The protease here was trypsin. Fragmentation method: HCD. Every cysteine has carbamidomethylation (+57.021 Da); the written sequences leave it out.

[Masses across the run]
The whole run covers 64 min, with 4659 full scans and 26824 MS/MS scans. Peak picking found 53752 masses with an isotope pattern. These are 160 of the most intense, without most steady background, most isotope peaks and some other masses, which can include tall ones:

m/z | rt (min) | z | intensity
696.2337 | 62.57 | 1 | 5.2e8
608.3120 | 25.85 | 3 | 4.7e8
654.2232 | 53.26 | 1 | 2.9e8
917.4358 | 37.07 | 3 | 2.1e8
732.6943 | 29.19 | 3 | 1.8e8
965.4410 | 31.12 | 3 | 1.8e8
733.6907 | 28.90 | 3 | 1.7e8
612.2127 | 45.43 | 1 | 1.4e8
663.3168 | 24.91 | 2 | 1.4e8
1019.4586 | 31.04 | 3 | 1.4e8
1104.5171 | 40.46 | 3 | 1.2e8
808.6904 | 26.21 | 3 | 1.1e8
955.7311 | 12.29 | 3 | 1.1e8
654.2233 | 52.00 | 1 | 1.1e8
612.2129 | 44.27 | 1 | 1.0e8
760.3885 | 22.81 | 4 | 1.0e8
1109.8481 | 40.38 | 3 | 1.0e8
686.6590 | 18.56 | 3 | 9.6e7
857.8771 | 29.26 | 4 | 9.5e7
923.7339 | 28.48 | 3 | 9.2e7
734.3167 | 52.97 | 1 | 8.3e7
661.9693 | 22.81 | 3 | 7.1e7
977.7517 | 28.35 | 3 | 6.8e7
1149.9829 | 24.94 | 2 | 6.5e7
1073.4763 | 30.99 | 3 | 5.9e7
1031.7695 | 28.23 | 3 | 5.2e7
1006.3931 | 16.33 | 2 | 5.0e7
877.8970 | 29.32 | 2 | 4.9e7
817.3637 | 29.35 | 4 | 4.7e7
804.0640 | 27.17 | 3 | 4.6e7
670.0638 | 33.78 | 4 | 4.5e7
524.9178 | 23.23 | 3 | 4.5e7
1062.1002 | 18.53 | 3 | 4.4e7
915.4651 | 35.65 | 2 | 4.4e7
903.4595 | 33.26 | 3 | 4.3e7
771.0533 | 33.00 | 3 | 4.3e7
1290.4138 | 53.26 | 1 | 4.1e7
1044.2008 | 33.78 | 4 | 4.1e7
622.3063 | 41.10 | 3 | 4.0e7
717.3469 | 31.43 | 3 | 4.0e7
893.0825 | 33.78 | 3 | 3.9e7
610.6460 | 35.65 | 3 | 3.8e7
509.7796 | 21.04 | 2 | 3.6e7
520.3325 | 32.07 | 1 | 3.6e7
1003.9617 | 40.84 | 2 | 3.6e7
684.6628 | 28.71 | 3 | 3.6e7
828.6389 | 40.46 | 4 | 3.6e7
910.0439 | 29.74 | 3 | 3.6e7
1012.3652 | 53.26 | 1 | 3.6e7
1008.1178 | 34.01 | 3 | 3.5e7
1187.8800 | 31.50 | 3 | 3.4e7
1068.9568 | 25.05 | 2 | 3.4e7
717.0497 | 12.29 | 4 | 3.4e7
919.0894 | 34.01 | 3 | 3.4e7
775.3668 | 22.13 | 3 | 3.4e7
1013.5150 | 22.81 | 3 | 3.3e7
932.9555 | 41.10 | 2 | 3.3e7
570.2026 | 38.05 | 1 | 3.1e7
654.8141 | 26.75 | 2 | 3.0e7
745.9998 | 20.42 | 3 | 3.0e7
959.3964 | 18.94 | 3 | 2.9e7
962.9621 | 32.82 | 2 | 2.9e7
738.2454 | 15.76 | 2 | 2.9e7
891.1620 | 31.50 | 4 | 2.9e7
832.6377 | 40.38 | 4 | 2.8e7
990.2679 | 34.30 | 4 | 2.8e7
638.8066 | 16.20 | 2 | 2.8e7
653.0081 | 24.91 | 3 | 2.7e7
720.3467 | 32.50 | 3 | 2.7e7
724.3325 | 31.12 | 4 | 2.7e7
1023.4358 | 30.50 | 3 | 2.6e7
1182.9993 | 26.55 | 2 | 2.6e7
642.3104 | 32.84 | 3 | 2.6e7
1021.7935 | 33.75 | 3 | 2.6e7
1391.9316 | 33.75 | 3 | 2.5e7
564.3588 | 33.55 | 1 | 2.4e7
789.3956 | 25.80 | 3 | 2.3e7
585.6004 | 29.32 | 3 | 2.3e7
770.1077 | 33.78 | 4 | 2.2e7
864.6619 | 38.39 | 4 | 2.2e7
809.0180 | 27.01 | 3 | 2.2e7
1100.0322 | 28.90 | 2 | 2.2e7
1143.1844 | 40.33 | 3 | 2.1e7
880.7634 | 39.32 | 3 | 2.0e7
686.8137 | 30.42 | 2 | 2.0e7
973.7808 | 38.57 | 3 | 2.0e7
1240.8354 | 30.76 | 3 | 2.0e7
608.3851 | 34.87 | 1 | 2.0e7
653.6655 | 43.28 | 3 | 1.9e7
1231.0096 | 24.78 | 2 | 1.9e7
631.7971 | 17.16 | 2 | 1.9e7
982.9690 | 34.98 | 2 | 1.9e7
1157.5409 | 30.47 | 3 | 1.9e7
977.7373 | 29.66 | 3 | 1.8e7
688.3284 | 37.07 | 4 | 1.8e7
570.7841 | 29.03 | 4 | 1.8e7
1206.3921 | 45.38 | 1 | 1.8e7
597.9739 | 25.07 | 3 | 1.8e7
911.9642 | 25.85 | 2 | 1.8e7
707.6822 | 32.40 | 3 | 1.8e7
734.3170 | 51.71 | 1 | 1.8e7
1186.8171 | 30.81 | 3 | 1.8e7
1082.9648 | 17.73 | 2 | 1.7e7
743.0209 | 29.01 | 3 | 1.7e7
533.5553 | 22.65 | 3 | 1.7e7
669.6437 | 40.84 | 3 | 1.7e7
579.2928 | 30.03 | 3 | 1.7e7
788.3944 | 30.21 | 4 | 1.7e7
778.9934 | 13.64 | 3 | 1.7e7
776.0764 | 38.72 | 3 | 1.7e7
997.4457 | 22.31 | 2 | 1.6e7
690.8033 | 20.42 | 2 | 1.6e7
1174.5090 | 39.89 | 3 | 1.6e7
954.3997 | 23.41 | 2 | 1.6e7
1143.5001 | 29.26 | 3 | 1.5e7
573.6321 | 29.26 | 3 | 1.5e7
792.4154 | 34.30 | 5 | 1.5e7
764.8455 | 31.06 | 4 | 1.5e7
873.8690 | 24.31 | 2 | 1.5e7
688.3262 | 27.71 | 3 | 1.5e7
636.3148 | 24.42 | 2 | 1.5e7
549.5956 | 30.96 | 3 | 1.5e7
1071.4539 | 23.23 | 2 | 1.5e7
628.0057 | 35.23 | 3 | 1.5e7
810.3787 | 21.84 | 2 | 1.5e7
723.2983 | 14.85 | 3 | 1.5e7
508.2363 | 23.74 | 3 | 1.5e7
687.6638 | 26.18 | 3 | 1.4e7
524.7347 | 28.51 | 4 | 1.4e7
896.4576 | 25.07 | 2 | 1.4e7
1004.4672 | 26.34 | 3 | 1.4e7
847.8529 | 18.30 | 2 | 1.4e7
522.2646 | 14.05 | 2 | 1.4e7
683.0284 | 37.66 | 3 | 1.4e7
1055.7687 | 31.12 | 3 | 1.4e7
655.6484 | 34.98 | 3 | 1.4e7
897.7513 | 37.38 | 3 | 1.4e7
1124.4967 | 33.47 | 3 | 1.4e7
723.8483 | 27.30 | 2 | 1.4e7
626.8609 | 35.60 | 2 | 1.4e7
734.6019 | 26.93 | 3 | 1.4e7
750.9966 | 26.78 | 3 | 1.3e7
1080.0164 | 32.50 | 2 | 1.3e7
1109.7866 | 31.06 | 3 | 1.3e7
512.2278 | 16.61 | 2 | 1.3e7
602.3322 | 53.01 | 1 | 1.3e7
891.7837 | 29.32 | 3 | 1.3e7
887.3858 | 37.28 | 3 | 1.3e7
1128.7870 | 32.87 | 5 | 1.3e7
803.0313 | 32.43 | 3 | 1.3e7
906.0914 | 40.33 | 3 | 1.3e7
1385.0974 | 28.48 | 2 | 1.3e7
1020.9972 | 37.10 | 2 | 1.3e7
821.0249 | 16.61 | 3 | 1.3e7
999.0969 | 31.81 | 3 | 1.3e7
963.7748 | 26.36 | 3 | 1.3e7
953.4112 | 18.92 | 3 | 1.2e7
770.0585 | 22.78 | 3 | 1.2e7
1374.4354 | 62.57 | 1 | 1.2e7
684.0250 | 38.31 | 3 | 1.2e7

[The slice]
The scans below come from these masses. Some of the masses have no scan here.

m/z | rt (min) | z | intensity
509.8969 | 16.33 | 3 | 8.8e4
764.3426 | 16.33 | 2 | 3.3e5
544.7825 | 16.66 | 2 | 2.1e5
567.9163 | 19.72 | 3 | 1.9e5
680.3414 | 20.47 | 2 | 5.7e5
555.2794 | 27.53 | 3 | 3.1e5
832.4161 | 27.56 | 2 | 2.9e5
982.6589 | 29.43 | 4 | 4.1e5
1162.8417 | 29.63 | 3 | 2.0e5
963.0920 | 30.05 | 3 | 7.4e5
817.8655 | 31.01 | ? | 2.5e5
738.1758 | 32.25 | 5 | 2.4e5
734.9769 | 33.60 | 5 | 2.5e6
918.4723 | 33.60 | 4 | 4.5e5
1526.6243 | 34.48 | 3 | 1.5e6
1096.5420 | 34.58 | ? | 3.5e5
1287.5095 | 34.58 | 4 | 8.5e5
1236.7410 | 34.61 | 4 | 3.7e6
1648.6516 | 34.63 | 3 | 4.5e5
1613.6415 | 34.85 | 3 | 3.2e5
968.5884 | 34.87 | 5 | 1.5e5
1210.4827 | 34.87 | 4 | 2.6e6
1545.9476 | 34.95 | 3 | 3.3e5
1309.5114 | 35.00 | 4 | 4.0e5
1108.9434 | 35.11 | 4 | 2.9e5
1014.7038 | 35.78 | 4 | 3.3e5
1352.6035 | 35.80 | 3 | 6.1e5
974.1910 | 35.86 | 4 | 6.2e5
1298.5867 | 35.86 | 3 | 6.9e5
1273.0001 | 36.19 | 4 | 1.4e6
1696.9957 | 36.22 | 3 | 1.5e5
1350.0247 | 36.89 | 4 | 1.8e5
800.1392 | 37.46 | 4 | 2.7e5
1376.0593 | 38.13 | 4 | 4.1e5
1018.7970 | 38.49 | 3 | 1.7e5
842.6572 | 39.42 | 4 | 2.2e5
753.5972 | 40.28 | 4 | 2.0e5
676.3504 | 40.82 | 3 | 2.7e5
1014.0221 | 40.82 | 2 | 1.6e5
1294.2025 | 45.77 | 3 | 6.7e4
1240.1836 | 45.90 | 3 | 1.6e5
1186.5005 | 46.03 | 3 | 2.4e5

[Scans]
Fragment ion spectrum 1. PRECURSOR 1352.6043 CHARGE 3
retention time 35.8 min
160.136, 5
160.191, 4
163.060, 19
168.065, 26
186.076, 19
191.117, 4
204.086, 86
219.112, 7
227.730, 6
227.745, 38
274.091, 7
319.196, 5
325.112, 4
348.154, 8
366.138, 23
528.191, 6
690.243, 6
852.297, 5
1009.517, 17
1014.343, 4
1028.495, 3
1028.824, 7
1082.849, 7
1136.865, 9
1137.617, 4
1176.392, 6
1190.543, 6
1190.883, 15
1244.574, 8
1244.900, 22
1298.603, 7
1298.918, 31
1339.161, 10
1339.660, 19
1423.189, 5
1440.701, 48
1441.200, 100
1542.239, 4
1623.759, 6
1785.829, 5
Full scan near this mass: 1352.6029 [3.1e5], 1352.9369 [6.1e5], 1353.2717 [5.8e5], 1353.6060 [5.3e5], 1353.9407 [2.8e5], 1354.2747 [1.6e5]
Suggested sequence: FAEINGSALCSYNIKPSEYTLTAK carrying about 1378 Da of N-glycan of unsettled composition - 0.90
Peak labels: 319.196: y3, 1009.517: y9, 1137.617: y10, 219.112: b2, 348.154: b3, 191.117: a2, 168.065: HexNAc-2H2O, 186.076: HexNAc-H2O, 204.086: HexNAc, 366.138: HexHexNAc, 528.191: Hex2HexNAc, 1028.495: Y2^3, 1190.543: Y5^3, 1339.161: Y0^2, 1440.701: Y1^2, 1542.239: Y2^2, 1028.824: Y2^3+i, 1190.883: Y5^3+i, 1339.660: Y0^2+i, 1441.200: Y1^2+i

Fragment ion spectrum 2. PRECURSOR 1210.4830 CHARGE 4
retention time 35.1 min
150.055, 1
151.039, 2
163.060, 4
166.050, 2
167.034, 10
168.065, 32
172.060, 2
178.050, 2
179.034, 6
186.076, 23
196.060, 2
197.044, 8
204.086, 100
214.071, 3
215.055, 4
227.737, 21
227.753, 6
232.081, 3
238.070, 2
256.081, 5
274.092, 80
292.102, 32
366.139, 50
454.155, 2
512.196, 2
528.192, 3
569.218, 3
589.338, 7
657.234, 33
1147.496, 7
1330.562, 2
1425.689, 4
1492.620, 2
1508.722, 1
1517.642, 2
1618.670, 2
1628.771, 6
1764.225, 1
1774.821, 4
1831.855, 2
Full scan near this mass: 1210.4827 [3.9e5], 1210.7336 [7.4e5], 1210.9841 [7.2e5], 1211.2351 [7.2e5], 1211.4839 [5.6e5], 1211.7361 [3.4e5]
Suggested sequence: unknown

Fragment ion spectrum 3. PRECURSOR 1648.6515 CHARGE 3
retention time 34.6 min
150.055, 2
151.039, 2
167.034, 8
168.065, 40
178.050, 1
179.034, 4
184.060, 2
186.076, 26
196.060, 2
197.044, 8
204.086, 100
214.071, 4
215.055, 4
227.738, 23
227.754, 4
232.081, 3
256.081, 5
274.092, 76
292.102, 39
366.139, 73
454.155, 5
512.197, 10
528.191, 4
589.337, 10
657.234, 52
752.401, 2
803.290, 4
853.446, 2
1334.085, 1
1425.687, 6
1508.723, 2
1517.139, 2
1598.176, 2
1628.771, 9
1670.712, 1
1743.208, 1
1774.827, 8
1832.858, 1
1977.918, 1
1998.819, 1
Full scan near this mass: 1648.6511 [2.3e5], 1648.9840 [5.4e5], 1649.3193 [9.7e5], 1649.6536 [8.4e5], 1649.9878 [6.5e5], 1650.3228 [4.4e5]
Suggested sequence: NESLETYPLTMK carrying about 3518 Da of N-glycan of unsettled composition - 0.90
Peak labels: 589.337: y5, 752.401: y6, 853.446: y7, 168.065: HexNAc-2H2O, 186.076: HexNAc-H2O, 204.086: HexNAc, 274.092: NeuAc-H2O, 292.102: NeuAc, 366.139: HexHexNAc, 512.197: HexHexNAcFuc, 528.191: Hex2HexNAc, 657.234: HexHexNAcNeuAc, 1425.687: Y0, 1628.771: Y1, 1774.827: Y1+Fuc, 1977.918: Y2+Fuc

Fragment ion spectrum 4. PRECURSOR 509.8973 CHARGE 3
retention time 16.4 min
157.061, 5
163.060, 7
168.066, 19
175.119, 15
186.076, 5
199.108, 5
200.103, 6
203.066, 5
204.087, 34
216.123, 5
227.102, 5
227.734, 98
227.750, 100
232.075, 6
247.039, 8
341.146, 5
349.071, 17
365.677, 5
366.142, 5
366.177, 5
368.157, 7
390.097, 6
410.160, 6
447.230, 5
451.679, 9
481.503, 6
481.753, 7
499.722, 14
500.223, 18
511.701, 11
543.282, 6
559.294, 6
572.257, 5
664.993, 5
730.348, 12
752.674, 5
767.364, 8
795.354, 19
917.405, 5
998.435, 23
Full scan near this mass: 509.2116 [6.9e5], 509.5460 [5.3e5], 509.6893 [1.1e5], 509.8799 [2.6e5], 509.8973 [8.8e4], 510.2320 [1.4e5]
Suggested sequence: GAAANPENEDQQQR - 0.90
Peak labels: 175.119: y1, 216.123: y3^2, 559.294: y4, 917.405: y7, 572.257: y9^2, 200.103: b3, 368.157: b5-NH3

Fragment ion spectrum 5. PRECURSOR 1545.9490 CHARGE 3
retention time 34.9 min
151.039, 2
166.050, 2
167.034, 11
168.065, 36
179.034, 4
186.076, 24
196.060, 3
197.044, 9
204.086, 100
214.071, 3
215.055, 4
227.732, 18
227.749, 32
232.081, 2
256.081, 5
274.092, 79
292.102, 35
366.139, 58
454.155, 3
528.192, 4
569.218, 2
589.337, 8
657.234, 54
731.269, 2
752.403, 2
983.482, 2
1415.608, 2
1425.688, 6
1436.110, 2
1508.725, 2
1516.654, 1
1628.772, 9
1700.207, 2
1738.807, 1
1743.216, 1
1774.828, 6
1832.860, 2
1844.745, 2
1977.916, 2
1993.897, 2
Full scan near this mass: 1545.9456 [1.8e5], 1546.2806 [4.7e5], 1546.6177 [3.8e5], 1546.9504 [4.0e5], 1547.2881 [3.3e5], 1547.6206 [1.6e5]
Suggested sequence: no reliable match

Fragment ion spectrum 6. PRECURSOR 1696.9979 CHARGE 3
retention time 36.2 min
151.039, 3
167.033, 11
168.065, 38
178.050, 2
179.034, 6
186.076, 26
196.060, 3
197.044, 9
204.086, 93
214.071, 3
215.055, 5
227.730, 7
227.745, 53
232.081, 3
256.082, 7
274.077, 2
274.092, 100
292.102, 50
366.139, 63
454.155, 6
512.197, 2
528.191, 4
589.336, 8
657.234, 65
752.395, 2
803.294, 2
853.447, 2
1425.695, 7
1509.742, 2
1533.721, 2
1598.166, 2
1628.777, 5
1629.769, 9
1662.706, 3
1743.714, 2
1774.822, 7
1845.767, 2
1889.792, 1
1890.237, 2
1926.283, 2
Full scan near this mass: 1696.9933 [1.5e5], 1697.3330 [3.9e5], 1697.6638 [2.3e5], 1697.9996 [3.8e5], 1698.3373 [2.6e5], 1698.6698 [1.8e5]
Suggested sequence: N(HexNAc6Hex7Fuc1NeuAc4)ESLETYPLTMK - 0.90
Peak labels: 589.336: y5, 752.395: y6, 853.447: y7, 168.065: HexNAc-2H2O, 186.076: HexNAc-H2O, 204.086: HexNAc, 274.092: NeuAc-H2O, 292.102: NeuAc, 366.139: HexHexNAc, 512.197: HexHexNAcFuc, 528.191: Hex2HexNAc, 657.234: HexHexNAcNeuAc, 1425.695: Y0, 1628.777: Y1, 1774.822: Y1+Fuc, 1629.769: Y1+i

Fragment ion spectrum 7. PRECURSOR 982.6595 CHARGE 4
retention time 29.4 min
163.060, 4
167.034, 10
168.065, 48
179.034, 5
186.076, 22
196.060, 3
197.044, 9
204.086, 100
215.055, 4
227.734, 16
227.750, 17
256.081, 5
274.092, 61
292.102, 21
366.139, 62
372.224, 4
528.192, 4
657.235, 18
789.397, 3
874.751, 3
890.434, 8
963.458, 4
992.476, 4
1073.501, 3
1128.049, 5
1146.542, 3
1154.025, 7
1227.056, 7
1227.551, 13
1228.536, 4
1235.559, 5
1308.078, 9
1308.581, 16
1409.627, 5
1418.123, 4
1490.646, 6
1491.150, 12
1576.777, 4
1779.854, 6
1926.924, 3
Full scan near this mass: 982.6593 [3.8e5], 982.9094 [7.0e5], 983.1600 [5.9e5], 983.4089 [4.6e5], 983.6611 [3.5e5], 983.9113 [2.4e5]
Suggested sequence: unassigned

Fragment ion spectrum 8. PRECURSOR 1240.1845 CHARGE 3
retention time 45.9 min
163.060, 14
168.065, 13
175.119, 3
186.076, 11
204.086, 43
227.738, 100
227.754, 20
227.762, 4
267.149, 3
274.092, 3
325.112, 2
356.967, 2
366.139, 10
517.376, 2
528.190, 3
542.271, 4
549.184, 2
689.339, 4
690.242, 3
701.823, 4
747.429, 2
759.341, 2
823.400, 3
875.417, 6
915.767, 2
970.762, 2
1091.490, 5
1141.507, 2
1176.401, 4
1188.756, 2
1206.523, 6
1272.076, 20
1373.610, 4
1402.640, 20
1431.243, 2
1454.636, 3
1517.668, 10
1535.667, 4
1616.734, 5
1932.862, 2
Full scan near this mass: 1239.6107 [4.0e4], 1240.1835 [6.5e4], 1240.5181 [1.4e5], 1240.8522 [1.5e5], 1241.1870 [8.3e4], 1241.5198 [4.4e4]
Suggested sequence: FFN(HexNAc2Hex6)DSIVDPVDSEWFGFYR - 0.90
Peak labels: 175.119: y1, 542.271: y4, 689.339: y5, 875.417: y6, 1091.490: y8, 1206.523: y9, 1402.640: y11, 701.823: y11^2, 1517.668: y12, 759.341: y12^2, 1616.734: y13, 823.400: b7, 267.149: a2, 168.065: HexNAc-2H2O, 186.076: HexNAc-H2O, 204.086: HexNAc, 366.139: HexHexNAc, 528.190: Hex2HexNAc, 1272.076: Y1^2, 1373.610: Y2^2, 1454.636: Y3^2, 1535.667: Y4^2

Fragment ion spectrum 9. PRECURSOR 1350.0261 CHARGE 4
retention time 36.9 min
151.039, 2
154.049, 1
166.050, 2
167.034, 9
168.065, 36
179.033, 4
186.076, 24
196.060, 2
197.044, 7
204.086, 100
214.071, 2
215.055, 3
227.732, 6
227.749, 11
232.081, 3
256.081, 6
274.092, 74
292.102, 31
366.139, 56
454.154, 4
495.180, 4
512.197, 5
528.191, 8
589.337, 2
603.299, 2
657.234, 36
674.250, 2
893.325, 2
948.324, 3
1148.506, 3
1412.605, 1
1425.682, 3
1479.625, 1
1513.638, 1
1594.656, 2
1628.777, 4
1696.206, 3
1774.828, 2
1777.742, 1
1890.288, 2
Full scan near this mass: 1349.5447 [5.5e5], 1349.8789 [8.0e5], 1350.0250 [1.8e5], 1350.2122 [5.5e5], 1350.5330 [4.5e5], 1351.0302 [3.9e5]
Suggested sequence: not identified

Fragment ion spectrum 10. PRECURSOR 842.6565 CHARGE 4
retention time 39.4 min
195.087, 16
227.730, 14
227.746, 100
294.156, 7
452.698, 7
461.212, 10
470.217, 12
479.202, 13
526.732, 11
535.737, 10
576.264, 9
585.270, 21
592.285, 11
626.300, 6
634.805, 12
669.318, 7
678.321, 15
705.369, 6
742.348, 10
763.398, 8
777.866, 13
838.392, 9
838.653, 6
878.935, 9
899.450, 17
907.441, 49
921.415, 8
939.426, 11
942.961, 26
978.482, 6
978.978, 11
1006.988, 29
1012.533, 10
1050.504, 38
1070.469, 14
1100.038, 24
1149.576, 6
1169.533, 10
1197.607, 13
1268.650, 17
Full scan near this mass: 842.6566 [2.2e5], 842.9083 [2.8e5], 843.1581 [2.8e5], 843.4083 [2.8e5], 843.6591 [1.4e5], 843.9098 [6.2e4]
Suggested sequence: GHVSAGSNQTMVVSGAAGACGSLAGQIGHLLGCSR - 0.99
Peak labels: 479.202: y4, 592.285: y5, 705.369: y6, 899.450: y8, 1012.533: y9, 1197.607: y11, 1268.650: y12, 763.398: y15^2, 878.935: y17^2, 907.441: y18^2, 942.961: y19^2, 978.482: y20^2, 1006.988: y21^2, 1100.038: y23^2, 1149.576: y24^2, 195.087: b2, 294.156: b3, 939.426: b10, 470.217: b10^2, 1070.469: b11, 535.737: b11^2, 1169.533: b12, 585.270: b12^2, 634.805: b13^2, 678.321: b14^2, 742.348: b16^2, 777.866: b17^2, 921.415: b10-H2O, 461.212: b10-H2O^2, 526.732: b11-H2O^2, 576.264: b12-H2O^2, 669.318: b14-H2O^2, 978.978: y20^2+i

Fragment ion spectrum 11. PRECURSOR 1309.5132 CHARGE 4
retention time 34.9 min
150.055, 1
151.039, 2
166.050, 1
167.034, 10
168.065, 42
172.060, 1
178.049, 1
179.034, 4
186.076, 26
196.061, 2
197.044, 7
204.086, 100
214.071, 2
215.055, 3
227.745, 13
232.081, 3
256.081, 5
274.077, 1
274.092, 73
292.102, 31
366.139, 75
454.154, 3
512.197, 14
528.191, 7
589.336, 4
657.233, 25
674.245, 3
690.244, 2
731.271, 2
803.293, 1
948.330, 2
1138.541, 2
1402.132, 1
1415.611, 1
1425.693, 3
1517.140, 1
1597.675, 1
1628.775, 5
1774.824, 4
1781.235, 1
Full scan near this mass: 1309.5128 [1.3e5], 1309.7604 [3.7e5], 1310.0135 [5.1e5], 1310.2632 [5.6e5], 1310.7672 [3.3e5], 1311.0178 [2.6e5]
Suggested sequence: no peptide assigned

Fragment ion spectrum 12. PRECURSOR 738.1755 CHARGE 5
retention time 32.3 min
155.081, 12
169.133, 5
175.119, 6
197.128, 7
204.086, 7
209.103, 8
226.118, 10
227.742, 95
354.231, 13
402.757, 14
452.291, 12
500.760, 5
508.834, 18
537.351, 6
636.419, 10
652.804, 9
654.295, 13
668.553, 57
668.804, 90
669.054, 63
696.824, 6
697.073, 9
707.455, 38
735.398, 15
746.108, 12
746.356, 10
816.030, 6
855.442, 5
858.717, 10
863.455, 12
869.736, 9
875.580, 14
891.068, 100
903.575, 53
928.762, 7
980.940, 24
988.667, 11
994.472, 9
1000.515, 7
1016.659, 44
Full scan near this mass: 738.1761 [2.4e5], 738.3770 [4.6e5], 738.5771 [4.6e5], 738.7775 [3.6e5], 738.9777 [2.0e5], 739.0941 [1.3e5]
Suggested sequence: RPGIIVAPVLPGAYQQSHSQGYGYM(ox)HQTSVSSVR - 0.90
Peak labels: 175.119: y1, 735.398: y7, 863.455: y8, 1000.515: y9, 500.760: y9^2, 816.030: y21^3, 858.717: y23^3, 891.068: y24^3, 928.762: y25^3, 537.351: b5, 636.419: b6, 707.455: b7, 354.231: b7^2, 402.757: b8^2, 903.575: b9, 452.291: b9^2, 1016.659: b10, 508.834: b10^2, 875.580: a9, 988.667: a10, 155.081: internal-PG, 169.133: internal-PV-CO, 197.128: internal-PV, 226.118: internal-PGA

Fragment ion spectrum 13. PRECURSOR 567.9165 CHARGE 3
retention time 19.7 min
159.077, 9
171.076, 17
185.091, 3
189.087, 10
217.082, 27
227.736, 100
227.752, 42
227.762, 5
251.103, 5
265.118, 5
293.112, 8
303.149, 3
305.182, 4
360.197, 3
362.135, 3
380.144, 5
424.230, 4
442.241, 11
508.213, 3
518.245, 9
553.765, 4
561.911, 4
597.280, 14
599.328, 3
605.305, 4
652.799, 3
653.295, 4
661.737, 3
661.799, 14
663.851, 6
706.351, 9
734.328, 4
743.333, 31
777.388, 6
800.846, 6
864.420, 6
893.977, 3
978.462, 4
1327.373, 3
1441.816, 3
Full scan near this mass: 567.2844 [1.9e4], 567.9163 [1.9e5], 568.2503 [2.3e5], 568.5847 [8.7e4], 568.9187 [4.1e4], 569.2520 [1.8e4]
Suggested sequence: TDYESAGNSATYHGTK - 0.99
Peak labels: 305.182: y3, 442.241: y4, 605.305: y5, 706.351: y6, 777.388: y7, 864.420: y8, 978.462: y9, 518.245: y10^2, 553.765: y11^2, 597.280: y12^2, 661.799: y13^2, 743.333: y14^2, 800.846: y15^2, 217.082: b2, 380.144: b3, 424.230: y4-H2O, 652.799: y13-H2O^2, 653.295: y13-NH3^2, 734.328: y14-H2O^2, 362.135: b3-H2O, 189.087: a2, 561.911: prec-H2O^3, 159.077: internal-SA, 265.118: internal-TY, 293.112: internal-YE

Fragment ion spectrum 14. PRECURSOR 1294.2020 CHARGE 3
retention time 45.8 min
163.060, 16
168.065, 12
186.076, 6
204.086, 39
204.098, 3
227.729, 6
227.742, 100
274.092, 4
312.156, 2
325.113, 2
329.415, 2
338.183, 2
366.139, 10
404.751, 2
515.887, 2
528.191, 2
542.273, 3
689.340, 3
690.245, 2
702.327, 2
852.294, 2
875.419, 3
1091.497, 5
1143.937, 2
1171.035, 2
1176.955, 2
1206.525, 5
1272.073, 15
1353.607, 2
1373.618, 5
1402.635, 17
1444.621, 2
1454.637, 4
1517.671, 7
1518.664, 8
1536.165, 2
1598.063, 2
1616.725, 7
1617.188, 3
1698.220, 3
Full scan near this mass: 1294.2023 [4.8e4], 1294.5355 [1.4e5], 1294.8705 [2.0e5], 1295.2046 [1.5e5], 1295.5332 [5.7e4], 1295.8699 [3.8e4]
Suggested sequence: FFNDSIVDPVDSEWFGFYR carrying about 1541 Da of N-glycan of unsettled composition - 0.90
Peak labels: 338.183: y2, 542.273: y4, 689.340: y5, 875.419: y6, 1091.497: y8, 1206.525: y9, 1402.635: y11, 1517.671: y12, 1616.725: y13, 168.065: HexNAc-2H2O, 186.076: HexNAc-H2O, 204.086: HexNAc, 366.139: HexHexNAc, 528.191: Hex2HexNAc, 1272.073: Y1^2, 1373.618: Y2^2, 1454.637: Y3^2, 312.156: internal-VDP, 1518.664: y12+i

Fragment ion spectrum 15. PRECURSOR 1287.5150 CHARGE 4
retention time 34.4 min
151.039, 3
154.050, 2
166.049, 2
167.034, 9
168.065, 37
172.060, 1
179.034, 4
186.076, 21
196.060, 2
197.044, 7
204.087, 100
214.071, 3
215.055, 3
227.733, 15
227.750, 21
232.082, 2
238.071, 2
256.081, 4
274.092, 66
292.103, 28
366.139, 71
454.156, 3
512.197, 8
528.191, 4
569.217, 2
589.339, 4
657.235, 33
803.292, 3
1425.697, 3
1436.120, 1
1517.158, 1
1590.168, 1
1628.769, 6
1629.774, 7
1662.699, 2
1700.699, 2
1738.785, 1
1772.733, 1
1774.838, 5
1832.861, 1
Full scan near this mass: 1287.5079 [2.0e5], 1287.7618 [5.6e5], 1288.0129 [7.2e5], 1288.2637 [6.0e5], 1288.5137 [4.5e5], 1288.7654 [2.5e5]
Suggested sequence: unknown

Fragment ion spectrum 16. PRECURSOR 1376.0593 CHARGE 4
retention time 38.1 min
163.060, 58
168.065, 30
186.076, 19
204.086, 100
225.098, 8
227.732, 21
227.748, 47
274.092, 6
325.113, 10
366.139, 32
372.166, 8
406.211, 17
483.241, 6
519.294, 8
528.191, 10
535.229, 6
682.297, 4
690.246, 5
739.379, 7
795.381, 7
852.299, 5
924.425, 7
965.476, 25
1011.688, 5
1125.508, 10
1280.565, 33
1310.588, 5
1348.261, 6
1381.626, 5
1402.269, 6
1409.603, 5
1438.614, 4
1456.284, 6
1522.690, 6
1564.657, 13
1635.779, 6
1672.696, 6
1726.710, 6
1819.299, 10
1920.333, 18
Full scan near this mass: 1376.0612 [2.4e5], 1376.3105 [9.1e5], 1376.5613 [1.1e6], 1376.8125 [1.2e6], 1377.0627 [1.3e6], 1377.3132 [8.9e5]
Suggested sequence: SHFYFLEGQNDALLCGNSSDAGQCPEGYICVK with an N-glycan of about 1865 Da, composition not settled - 0.90
Peak labels: 406.211: y3, 519.294: y4, 739.379: y6, 965.476: y8, 483.241: y8^2, 1125.508: y9, 1310.588: y11, 1381.626: y12, 225.098: b2, 372.166: b3, 535.229: b4, 682.297: b5, 795.381: b6, 924.425: b7, 1409.603: b12, 1522.690: b13, 1635.779: b14, 168.065: HexNAc-2H2O, 186.076: HexNAc-H2O, 204.086: HexNAc, 366.139: HexHexNAc, 528.191: Hex2HexNAc, 1280.565: Y1^3, 1348.261: Y2^3, 1402.269: Y3^3, 1456.284: Y4^3, 1920.333: Y1^2

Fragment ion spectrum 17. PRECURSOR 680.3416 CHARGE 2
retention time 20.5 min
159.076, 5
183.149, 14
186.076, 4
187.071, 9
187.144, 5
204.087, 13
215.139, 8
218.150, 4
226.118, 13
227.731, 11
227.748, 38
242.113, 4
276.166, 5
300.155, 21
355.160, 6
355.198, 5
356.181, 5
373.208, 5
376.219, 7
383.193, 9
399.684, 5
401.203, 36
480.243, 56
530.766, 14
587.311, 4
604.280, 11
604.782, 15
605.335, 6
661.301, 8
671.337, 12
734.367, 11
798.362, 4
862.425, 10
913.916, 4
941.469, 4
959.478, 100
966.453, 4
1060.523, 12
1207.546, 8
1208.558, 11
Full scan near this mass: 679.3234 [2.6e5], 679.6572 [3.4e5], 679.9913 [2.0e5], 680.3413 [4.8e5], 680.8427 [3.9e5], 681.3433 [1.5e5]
Suggested sequence: ADLTPQETQGTAK - 0.99
Peak labels: 218.150: y2, 376.219: y4, 734.367: y7, 862.425: y8, 959.478: y9, 480.243: y9^2, 1060.523: y10, 530.766: y10^2, 587.311: y11^2, 187.071: b2, 300.155: b3, 401.203: b4, 941.469: y9-H2O, 383.193: b4-H2O, 966.453: b9-H2O, 159.076: a2, 373.208: a4, 671.337: prec-H2O^2, 187.144: internal-LT-CO, 215.139: internal-LT, 226.118: internal-PQ, 355.160: internal-PQE

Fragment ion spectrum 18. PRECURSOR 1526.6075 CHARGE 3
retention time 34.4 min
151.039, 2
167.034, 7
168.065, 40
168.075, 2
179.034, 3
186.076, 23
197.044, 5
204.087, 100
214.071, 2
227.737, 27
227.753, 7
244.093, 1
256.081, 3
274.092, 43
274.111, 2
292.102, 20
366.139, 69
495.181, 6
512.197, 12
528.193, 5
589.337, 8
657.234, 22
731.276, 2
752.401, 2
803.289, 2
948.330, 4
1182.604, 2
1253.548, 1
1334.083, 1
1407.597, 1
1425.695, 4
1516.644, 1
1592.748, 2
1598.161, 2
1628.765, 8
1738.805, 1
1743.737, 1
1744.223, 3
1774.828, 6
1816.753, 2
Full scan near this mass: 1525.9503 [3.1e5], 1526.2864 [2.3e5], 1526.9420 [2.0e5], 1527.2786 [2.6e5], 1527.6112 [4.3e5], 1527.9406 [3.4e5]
Suggested sequence: NESLETYPLTMK with an N-glycan of about 3152 Da, composition not settled - 0.90
Peak labels: 589.337: y5, 752.401: y6, 1182.604: y10, 244.093: b2, 168.065: HexNAc-2H2O, 186.076: HexNAc-H2O, 204.087: HexNAc, 274.092: NeuAc-H2O, 292.102: NeuAc, 366.139: HexHexNAc, 528.193: Hex2HexNAc, 657.234: HexHexNAcNeuAc, 1425.695: Y0, 1628.765: Y1

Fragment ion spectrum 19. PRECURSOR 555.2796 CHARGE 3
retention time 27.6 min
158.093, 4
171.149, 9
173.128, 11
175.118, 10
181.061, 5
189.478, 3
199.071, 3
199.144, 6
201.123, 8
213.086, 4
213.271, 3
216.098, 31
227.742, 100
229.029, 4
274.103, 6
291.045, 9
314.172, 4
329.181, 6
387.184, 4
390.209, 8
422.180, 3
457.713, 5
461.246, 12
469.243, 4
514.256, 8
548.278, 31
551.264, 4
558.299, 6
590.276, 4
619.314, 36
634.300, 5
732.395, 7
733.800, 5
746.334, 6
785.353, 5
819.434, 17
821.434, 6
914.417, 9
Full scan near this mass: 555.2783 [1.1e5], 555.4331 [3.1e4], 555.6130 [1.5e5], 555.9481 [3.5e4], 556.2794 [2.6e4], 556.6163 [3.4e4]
Suggested sequence: SQISADSGVSLASASQR - 0.99
Peak labels: 175.118: y1, 390.209: y3, 461.246: y4, 548.278: y5, 619.314: y6, 732.395: y7, 819.434: y8, 216.098: b2, 329.181: b3, 746.334: b8, 158.093: y1-NH3, 199.071: b2-NH3, 469.243: b5-H2O, 914.417: b10-H2O, 173.128: internal-IS-CO, 201.123: internal-IS, 274.103: internal-SAD, 387.184: internal-ISAD

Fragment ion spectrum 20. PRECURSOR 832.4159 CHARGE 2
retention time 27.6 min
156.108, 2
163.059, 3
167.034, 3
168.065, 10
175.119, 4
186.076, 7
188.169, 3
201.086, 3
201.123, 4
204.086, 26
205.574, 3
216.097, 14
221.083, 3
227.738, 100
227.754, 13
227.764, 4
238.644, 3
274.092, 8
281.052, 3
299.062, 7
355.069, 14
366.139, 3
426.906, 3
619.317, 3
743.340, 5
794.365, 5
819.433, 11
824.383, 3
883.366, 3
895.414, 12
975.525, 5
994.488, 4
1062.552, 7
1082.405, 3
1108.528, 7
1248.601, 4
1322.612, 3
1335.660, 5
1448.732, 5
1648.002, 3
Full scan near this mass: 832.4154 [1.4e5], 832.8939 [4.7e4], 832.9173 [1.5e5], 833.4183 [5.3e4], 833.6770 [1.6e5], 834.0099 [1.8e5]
Same neutral mass as scan 19, at another charge and at about the same time. Recurring here: scan 19's b2, y1, y6 and y8.
Suggested sequence: SQISADSGVSLASASQR - 0.99
Peak labels: 175.119: y1, 619.317: y6, 819.433: y8, 975.525: y10, 1062.552: y11, 1335.660: y14, 1448.732: y15, 216.097: b2

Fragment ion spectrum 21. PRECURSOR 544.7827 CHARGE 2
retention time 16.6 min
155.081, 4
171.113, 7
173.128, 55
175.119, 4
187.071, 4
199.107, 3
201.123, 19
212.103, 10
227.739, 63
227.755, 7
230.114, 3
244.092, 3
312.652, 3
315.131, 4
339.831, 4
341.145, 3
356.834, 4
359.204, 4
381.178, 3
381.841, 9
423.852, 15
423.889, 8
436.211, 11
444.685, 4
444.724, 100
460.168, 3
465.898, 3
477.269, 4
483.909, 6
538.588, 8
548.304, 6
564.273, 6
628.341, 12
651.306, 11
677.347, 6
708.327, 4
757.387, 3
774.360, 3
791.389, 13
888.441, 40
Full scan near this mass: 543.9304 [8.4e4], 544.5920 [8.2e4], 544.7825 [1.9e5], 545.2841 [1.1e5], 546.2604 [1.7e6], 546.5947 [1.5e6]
Suggested sequence: TVPNEATQTK - 0.99
Peak labels: 477.269: y4, 548.304: y5, 677.347: y6, 791.389: y7, 888.441: y8, 444.724: y8^2, 201.123: b2, 774.360: y7-NH3, 436.211: y8-NH3^2, 173.128: a2, 212.103: internal-PN, 230.114: internal-TQ, 244.092: internal-NE, 315.131: internal-NEA, 341.145: internal-PNE

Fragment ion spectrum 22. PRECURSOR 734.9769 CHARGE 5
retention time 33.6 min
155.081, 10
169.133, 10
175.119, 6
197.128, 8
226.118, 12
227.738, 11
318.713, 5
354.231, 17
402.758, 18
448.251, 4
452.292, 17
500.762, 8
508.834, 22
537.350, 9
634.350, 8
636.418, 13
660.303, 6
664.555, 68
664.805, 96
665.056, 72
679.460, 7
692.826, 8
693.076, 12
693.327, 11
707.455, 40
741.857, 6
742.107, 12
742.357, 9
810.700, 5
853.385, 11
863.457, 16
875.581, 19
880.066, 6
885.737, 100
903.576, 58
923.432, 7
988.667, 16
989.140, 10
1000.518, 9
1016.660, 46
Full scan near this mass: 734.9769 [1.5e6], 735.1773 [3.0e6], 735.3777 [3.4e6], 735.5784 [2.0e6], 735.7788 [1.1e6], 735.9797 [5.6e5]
Relative to scan 12, the neutral mass is about 15.99 Da lighter. The peaks in common include scan 12's b9, b9^2, b10, b10^2, y1, y8, y9 and y9^2. Shifted by that mass, divided by the ion's charge: that scan's y21^3 to 810.700, y23^3 to 853.385, y24^3 to 885.737, y25^3 to 923.432.
Suggested sequence: RPGIIVAPVLPGAYQQSHSQGYGYMHQTSVSSVR - 0.90
Peak labels: 175.119: y1, 448.251: y4, 634.350: y6, 863.457: y8, 1000.518: y9, 500.762: y9^2, 810.700: y21^3, 853.385: y23^3, 885.737: y24^3, 923.432: y25^3, 537.350: b5, 636.418: b6, 318.713: b6^2, 707.455: b7, 354.231: b7^2, 402.758: b8^2, 903.576: b9, 452.292: b9^2, 1016.660: b10, 508.834: b10^2, 679.460: a7, 875.581: a9, 988.667: a10, 155.081: internal-PG, 169.133: internal-PV-CO, 197.128: internal-PV, 226.118: internal-PGA

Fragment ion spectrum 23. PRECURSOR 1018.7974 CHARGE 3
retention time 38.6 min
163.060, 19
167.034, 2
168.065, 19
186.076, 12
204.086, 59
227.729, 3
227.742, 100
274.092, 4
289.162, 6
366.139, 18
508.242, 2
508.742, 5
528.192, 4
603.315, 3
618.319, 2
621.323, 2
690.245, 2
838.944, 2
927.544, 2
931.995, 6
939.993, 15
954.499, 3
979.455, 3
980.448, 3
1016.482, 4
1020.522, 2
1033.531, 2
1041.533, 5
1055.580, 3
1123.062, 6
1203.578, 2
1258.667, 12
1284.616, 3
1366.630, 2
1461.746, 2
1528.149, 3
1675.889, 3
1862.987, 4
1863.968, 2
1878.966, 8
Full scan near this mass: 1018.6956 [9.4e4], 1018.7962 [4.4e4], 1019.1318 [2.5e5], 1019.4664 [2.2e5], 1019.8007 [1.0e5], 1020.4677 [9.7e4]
Suggested sequence: LSYSGIPLNLTLDNR plus an N-glycan near 1378 Da; its composition is open - 0.90
Peak labels: 289.162: y2, 618.319: y5, 1055.580: y9, 508.242: b5, 621.323: b6, 603.315: b6-H2O, 168.065: HexNAc-2H2O, 186.076: HexNAc-H2O, 204.086: HexNAc, 366.139: HexHexNAc, 528.192: Hex2HexNAc, 939.993: Y1^2, 1041.533: Y2^2, 1203.578: Y4^2, 1284.616: Y5^2, 1675.889: Y0, 1878.966: Y1

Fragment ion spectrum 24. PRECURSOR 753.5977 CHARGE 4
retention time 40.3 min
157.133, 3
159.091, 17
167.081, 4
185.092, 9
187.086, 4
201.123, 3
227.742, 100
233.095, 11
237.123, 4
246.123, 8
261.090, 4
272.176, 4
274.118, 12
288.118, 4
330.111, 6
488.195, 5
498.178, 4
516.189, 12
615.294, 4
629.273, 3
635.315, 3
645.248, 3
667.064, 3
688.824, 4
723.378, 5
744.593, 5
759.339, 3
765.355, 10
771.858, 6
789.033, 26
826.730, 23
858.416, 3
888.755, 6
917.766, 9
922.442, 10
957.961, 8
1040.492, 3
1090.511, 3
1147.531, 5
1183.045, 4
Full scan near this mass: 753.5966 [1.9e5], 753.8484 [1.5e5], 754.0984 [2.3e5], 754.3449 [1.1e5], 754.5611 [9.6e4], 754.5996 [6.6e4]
Suggested sequence: EMSWIADTYASTIGHYDINAHACVTGK - 0.90
Peak labels: 635.315: y6, 771.858: y14^2, 922.442: y17^2, 615.294: y17^3, 957.961: y18^2, 1147.531: y21^2, 765.355: y21^3, 1183.045: y22^2, 789.033: y22^3, 826.730: y23^3, 888.755: y24^3, 917.766: y25^3, 261.090: b2, 330.111: b3-H2O, 516.189: b4-H2O, 629.273: b5-H2O, 233.095: a2, 201.123: internal-VT, 246.123: internal-SW-CO, 274.118: internal-SW, 288.118: internal-ADT, 159.091: immonium W

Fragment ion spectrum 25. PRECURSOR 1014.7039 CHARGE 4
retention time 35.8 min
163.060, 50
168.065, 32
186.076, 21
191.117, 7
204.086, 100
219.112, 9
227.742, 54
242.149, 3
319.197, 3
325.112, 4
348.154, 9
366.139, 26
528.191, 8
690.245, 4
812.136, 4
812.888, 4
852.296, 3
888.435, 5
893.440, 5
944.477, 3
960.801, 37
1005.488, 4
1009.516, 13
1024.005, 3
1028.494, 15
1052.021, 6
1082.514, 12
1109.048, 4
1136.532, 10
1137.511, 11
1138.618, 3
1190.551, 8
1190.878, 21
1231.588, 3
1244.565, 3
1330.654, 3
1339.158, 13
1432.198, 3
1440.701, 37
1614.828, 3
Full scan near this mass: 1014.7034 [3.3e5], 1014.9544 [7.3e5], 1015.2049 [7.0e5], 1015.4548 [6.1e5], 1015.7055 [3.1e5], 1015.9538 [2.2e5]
Suggested sequence: FAEIN(HexNAc2Hex6)GSALCSYNIKPSEYTLTAK - 0.90
Peak labels: 319.197: y3, 1009.516: y9, 1614.828: y14, 944.477: y16^2, 1052.021: y19^2, 1109.048: y20^2, 219.112: b2, 348.154: b3, 191.117: a2, 168.065: HexNAc-2H2O, 186.076: HexNAc-H2O, 204.086: HexNAc, 366.139: HexHexNAc, 528.191: Hex2HexNAc, 812.136: Y3^4, 960.801: Y1^3, 1028.494: Y2^3, 1082.514: Y3^3, 1136.532: Y4^3, 1190.551: Y5^3, 1339.158: Y0^2, 1440.701: Y1^2, 1190.878: Y5^3+i

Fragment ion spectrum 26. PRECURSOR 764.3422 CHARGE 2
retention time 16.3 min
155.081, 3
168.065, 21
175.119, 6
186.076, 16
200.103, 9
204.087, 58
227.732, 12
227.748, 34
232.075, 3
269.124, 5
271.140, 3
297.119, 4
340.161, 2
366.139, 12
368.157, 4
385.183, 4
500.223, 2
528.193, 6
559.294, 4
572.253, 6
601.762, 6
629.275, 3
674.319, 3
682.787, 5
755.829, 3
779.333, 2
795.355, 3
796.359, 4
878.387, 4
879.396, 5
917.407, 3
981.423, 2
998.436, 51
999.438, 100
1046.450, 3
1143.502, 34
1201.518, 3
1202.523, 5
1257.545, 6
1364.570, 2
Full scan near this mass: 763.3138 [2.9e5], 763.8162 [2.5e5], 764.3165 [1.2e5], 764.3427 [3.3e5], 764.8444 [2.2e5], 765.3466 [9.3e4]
The same neutral mass as scan 4, in a different charge state and at about the same time. Recurring here: scan 4's b3, y1, y4, y7 and y9^2.
Suggested sequence: GAAANPENEDQQQR - 0.99
Peak labels: 175.119: y1, 559.294: y4, 674.319: y5, 917.407: y7, 1046.450: y8, 1143.502: y9, 572.253: y9^2, 1257.545: y10, 629.275: y10^2, 200.103: b3, 271.140: b4, 385.183: b5, 368.157: b5-NH3, 755.829: prec-NH3^2

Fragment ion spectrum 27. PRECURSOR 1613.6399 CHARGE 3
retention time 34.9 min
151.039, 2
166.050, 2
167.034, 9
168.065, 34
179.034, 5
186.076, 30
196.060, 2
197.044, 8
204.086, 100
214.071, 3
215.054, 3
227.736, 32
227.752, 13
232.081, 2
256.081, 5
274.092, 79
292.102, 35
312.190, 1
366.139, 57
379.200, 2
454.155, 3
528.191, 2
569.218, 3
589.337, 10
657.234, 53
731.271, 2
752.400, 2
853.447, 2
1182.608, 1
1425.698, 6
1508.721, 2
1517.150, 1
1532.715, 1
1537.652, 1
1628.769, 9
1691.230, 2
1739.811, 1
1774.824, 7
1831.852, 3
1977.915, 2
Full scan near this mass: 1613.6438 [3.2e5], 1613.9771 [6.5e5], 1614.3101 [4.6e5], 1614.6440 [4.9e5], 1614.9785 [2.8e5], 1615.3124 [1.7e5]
Suggested sequence: N(HexNAc7Hex6Fuc1NeuAc3)ESLETYPLTMK - 0.90
Peak labels: 379.200: y3, 589.337: y5, 752.400: y6, 853.447: y7, 1182.608: y10, 168.065: HexNAc-2H2O, 186.076: HexNAc-H2O, 204.086: HexNAc, 274.092: NeuAc-H2O, 292.102: NeuAc, 366.139: HexHexNAc, 528.191: Hex2HexNAc, 657.234: HexHexNAcNeuAc, 1425.698: Y0, 1628.769: Y1, 1774.824: Y1+Fuc, 1831.852: Y2, 1977.915: Y2+Fuc, 312.190: internal-PLT

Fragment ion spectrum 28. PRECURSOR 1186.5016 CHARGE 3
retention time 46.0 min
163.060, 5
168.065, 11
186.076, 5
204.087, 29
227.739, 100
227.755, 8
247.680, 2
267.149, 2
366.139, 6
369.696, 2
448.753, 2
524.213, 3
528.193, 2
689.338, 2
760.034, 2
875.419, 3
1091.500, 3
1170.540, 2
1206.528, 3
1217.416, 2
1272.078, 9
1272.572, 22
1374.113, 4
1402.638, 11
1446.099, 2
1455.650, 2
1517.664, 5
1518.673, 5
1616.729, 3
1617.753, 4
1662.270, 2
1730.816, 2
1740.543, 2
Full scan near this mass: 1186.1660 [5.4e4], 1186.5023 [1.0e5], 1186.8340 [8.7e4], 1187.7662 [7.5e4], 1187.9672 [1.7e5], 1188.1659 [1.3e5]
Suggested sequence: FFN(HexNAc2Hex5)DSIVDPVDSEWFGFYR as its M+1 isotope - 0.90
Peak labels: 689.338: y5, 875.419: y6, 1091.500: y8, 1206.528: y9, 1402.638: y11, 1517.664: y12, 1616.729: y13, 524.213: b4, 267.149: a2, 168.065: HexNAc-2H2O, 186.076: HexNAc-H2O, 204.087: HexNAc, 366.139: HexHexNAc, 528.193: Hex2HexNAc, 1170.540: Y0^2, 1272.078: Y1^2, 1272.572: Y1^2+i, 1518.673: y12+i

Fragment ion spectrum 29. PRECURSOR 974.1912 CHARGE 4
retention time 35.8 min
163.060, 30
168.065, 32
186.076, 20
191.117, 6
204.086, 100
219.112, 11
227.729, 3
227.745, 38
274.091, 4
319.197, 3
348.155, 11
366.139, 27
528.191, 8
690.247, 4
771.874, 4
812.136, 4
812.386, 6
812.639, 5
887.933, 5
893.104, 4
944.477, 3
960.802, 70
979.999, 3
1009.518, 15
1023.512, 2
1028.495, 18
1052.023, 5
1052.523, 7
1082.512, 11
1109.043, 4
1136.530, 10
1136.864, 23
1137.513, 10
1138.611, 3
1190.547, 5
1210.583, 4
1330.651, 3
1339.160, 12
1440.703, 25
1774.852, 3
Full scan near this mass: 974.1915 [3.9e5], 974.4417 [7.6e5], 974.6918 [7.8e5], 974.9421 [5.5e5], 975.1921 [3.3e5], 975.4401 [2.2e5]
Suggested sequence: FAEINGSALCSYNIKPSEYTLTAK carrying about 1216 Da of N-glycan of unsettled composition - 0.90
Peak labels: 319.197: y3, 1009.518: y9, 1774.852: y15, 887.933: y15^2, 944.477: y16^2, 979.999: y17^2, 1023.512: y18^2, 1052.023: y19^2, 1109.043: y20^2, 219.112: b2, 348.155: b3, 191.117: a2, 168.065: HexNAc-2H2O, 186.076: HexNAc-H2O, 204.086: HexNAc, 366.139: HexHexNAc, 528.191: Hex2HexNAc, 812.136: Y3^4, 893.104: Y0^3, 960.802: Y1^3, 1028.495: Y2^3, 1082.512: Y3^3, 1136.530: Y4^3, 1190.547: Y5^3, 1339.160: Y0^2, 1440.703: Y1^2, 812.386: Y3^4+i, 812.639: Y3^4+2i, 1052.523: y19^2+i, 1136.864: Y4^3+i

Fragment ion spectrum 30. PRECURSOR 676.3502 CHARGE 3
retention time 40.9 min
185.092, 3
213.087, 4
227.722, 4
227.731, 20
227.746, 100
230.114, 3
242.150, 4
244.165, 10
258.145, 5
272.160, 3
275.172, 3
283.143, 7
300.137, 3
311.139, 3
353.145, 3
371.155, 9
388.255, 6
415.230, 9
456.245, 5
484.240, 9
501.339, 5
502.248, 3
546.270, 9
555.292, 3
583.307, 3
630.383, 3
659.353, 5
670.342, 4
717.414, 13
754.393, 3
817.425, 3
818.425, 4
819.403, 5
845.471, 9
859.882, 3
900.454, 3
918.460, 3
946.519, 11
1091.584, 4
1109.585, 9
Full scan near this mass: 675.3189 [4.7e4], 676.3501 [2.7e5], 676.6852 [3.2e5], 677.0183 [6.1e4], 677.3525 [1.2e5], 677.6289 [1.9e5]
Suggested sequence: ETTGIVSMVYTQSEILQK - 0.99
Peak labels: 275.172: y2, 388.255: y3, 501.339: y4, 630.383: y5, 717.414: y6, 845.471: y7, 946.519: y8, 1109.585: y9, 555.292: y9^2, 670.342: y11^2, 502.248: b5, 918.460: b9, 258.145: y2-NH3, 1091.584: y9-H2O, 754.393: y13-H2O^2, 213.087: b2-H2O, 371.155: b4-H2O, 484.240: b5-H2O, 583.307: b6-H2O, 900.454: b9-H2O, 272.160: internal-TGI

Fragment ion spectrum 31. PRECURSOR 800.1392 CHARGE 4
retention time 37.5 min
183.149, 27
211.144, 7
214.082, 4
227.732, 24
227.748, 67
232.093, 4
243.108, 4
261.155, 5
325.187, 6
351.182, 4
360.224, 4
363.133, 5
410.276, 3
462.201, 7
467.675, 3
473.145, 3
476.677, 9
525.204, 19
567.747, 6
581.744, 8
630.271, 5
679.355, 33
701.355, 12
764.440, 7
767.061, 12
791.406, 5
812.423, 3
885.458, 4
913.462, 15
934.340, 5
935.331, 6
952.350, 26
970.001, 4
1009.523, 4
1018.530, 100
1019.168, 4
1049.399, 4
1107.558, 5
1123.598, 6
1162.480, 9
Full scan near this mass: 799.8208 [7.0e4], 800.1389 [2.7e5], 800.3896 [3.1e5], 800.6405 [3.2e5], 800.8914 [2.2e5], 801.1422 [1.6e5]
Suggested sequence: SSGMVDCTNPLPIGGLSYIQGHTDSHLVNK - 0.90
Peak labels: 261.155: y2, 360.224: y3, 812.423: y7, 1107.558: y10, 970.001: y18^2, 1018.530: y19^2, 679.355: y19^3, 1123.598: y21^2, 232.093: b3, 363.133: b4, 462.201: b5, 952.350: b9, 1049.399: b10, 1162.480: b11, 1009.523: y19-H2O^2, 214.082: b3-H2O, 934.340: b9-H2O, 935.331: b9-NH3, 183.149: internal-PL-CO, 211.144: internal-PL, 325.187: internal-NPL

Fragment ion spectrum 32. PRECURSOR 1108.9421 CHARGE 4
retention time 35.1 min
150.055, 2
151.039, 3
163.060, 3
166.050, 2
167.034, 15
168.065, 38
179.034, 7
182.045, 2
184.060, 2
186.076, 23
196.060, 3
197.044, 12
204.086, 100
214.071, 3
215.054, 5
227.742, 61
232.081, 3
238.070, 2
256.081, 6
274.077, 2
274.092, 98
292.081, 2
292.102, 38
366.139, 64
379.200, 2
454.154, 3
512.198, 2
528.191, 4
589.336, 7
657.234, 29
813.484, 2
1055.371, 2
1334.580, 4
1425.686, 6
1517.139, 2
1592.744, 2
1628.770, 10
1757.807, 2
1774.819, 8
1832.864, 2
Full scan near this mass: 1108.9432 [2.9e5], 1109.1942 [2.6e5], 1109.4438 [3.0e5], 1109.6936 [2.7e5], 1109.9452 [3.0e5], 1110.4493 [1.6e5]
Suggested sequence: no reliable match

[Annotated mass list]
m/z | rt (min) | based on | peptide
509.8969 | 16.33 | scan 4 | GAAANPENEDQQQR
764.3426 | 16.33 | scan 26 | GAAANPENEDQQQR
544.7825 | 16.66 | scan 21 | TVPNEATQTK
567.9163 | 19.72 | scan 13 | TDYESAGNSATYHGTK
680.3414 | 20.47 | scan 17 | ADLTPQETQGTAK
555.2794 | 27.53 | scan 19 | SQISADSGVSLASASQR
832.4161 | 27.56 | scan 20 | SQISADSGVSLASASQR
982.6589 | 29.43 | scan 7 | not assigned
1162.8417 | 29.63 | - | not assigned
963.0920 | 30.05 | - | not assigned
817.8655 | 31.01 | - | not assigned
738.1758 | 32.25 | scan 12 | RPGIIVAPVLPGAYQQSHSQGYGYM(ox)HQTSVSSVR
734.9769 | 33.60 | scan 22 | RPGIIVAPVLPGAYQQSHSQGYGYMHQTSVSSVR
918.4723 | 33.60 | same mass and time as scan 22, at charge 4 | RPGIIVAPVLPGAYQQSHSQGYGYMHQTSVSSVR
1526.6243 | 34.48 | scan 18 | NESLETYPLTMK carrying about 3152 Da of N-glycan of unsettled composition
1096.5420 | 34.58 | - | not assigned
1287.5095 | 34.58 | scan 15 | not assigned
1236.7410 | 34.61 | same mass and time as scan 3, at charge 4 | NESLETYPLTMK plus an N-glycan near 3518 Da; its composition is open
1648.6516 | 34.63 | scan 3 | NESLETYPLTMK, glycosylated (about 3518 Da of glycan, composition uncertain)
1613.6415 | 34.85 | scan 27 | N(HexNAc7Hex6Fuc1NeuAc3)ESLETYPLTMK
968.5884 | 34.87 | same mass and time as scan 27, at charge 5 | N(HexNAc7Hex6Fuc1NeuAc3)ESLETYPLTMK
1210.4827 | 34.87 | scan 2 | not assigned
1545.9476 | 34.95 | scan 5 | not assigned
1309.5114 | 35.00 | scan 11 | not assigned
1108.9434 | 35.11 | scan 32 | not assigned
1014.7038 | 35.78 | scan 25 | FAEIN(HexNAc2Hex6)GSALCSYNIKPSEYTLTAK
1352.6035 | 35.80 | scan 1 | FAEINGSALCSYNIKPSEYTLTAK with an N-glycan of about 1378 Da, composition not settled
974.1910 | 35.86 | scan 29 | FAEINGSALCSYNIKPSEYTLTAK carrying about 1216 Da of N-glycan of unsettled composition
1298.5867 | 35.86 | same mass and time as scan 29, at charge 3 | FAEINGSALCSYNIKPSEYTLTAK with an N-glycan of about 1216 Da, composition not settled
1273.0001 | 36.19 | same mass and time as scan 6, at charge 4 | N(HexNAc6Hex7Fuc1NeuAc4)ESLETYPLTMK
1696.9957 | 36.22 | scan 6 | N(HexNAc6Hex7Fuc1NeuAc4)ESLETYPLTMK
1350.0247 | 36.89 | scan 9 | not assigned
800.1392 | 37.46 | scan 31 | SSGMVDCTNPLPIGGLSYIQGHTDSHLVNK
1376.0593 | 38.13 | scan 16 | SHFYFLEGQNDALLCGNSSDAGQCPEGYICVK carrying about 1865 Da of N-glycan of unsettled composition
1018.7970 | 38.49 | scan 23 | LSYSGIPLNLTLDNR plus an N-glycan near 1378 Da; its composition is open
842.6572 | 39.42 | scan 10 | GHVSAGSNQTMVVSGAAGACGSLAGQIGHLLGCSR
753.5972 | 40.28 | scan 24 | EMSWIADTYASTIGHYDINAHACVTGK
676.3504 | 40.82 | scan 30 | ETTGIVSMVYTQSEILQK
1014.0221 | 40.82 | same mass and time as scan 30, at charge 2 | ETTGIVSMVYTQSEILQK
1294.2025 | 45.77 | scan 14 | FFNDSIVDPVDSEWFGFYR with an N-glycan of about 1541 Da, composition not settled
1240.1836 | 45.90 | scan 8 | FFN(HexNAc2Hex6)DSIVDPVDSEWFGFYR
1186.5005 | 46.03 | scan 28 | FFN(HexNAc2Hex5)DSIVDPVDSEWFGFYR as its M+1 isotope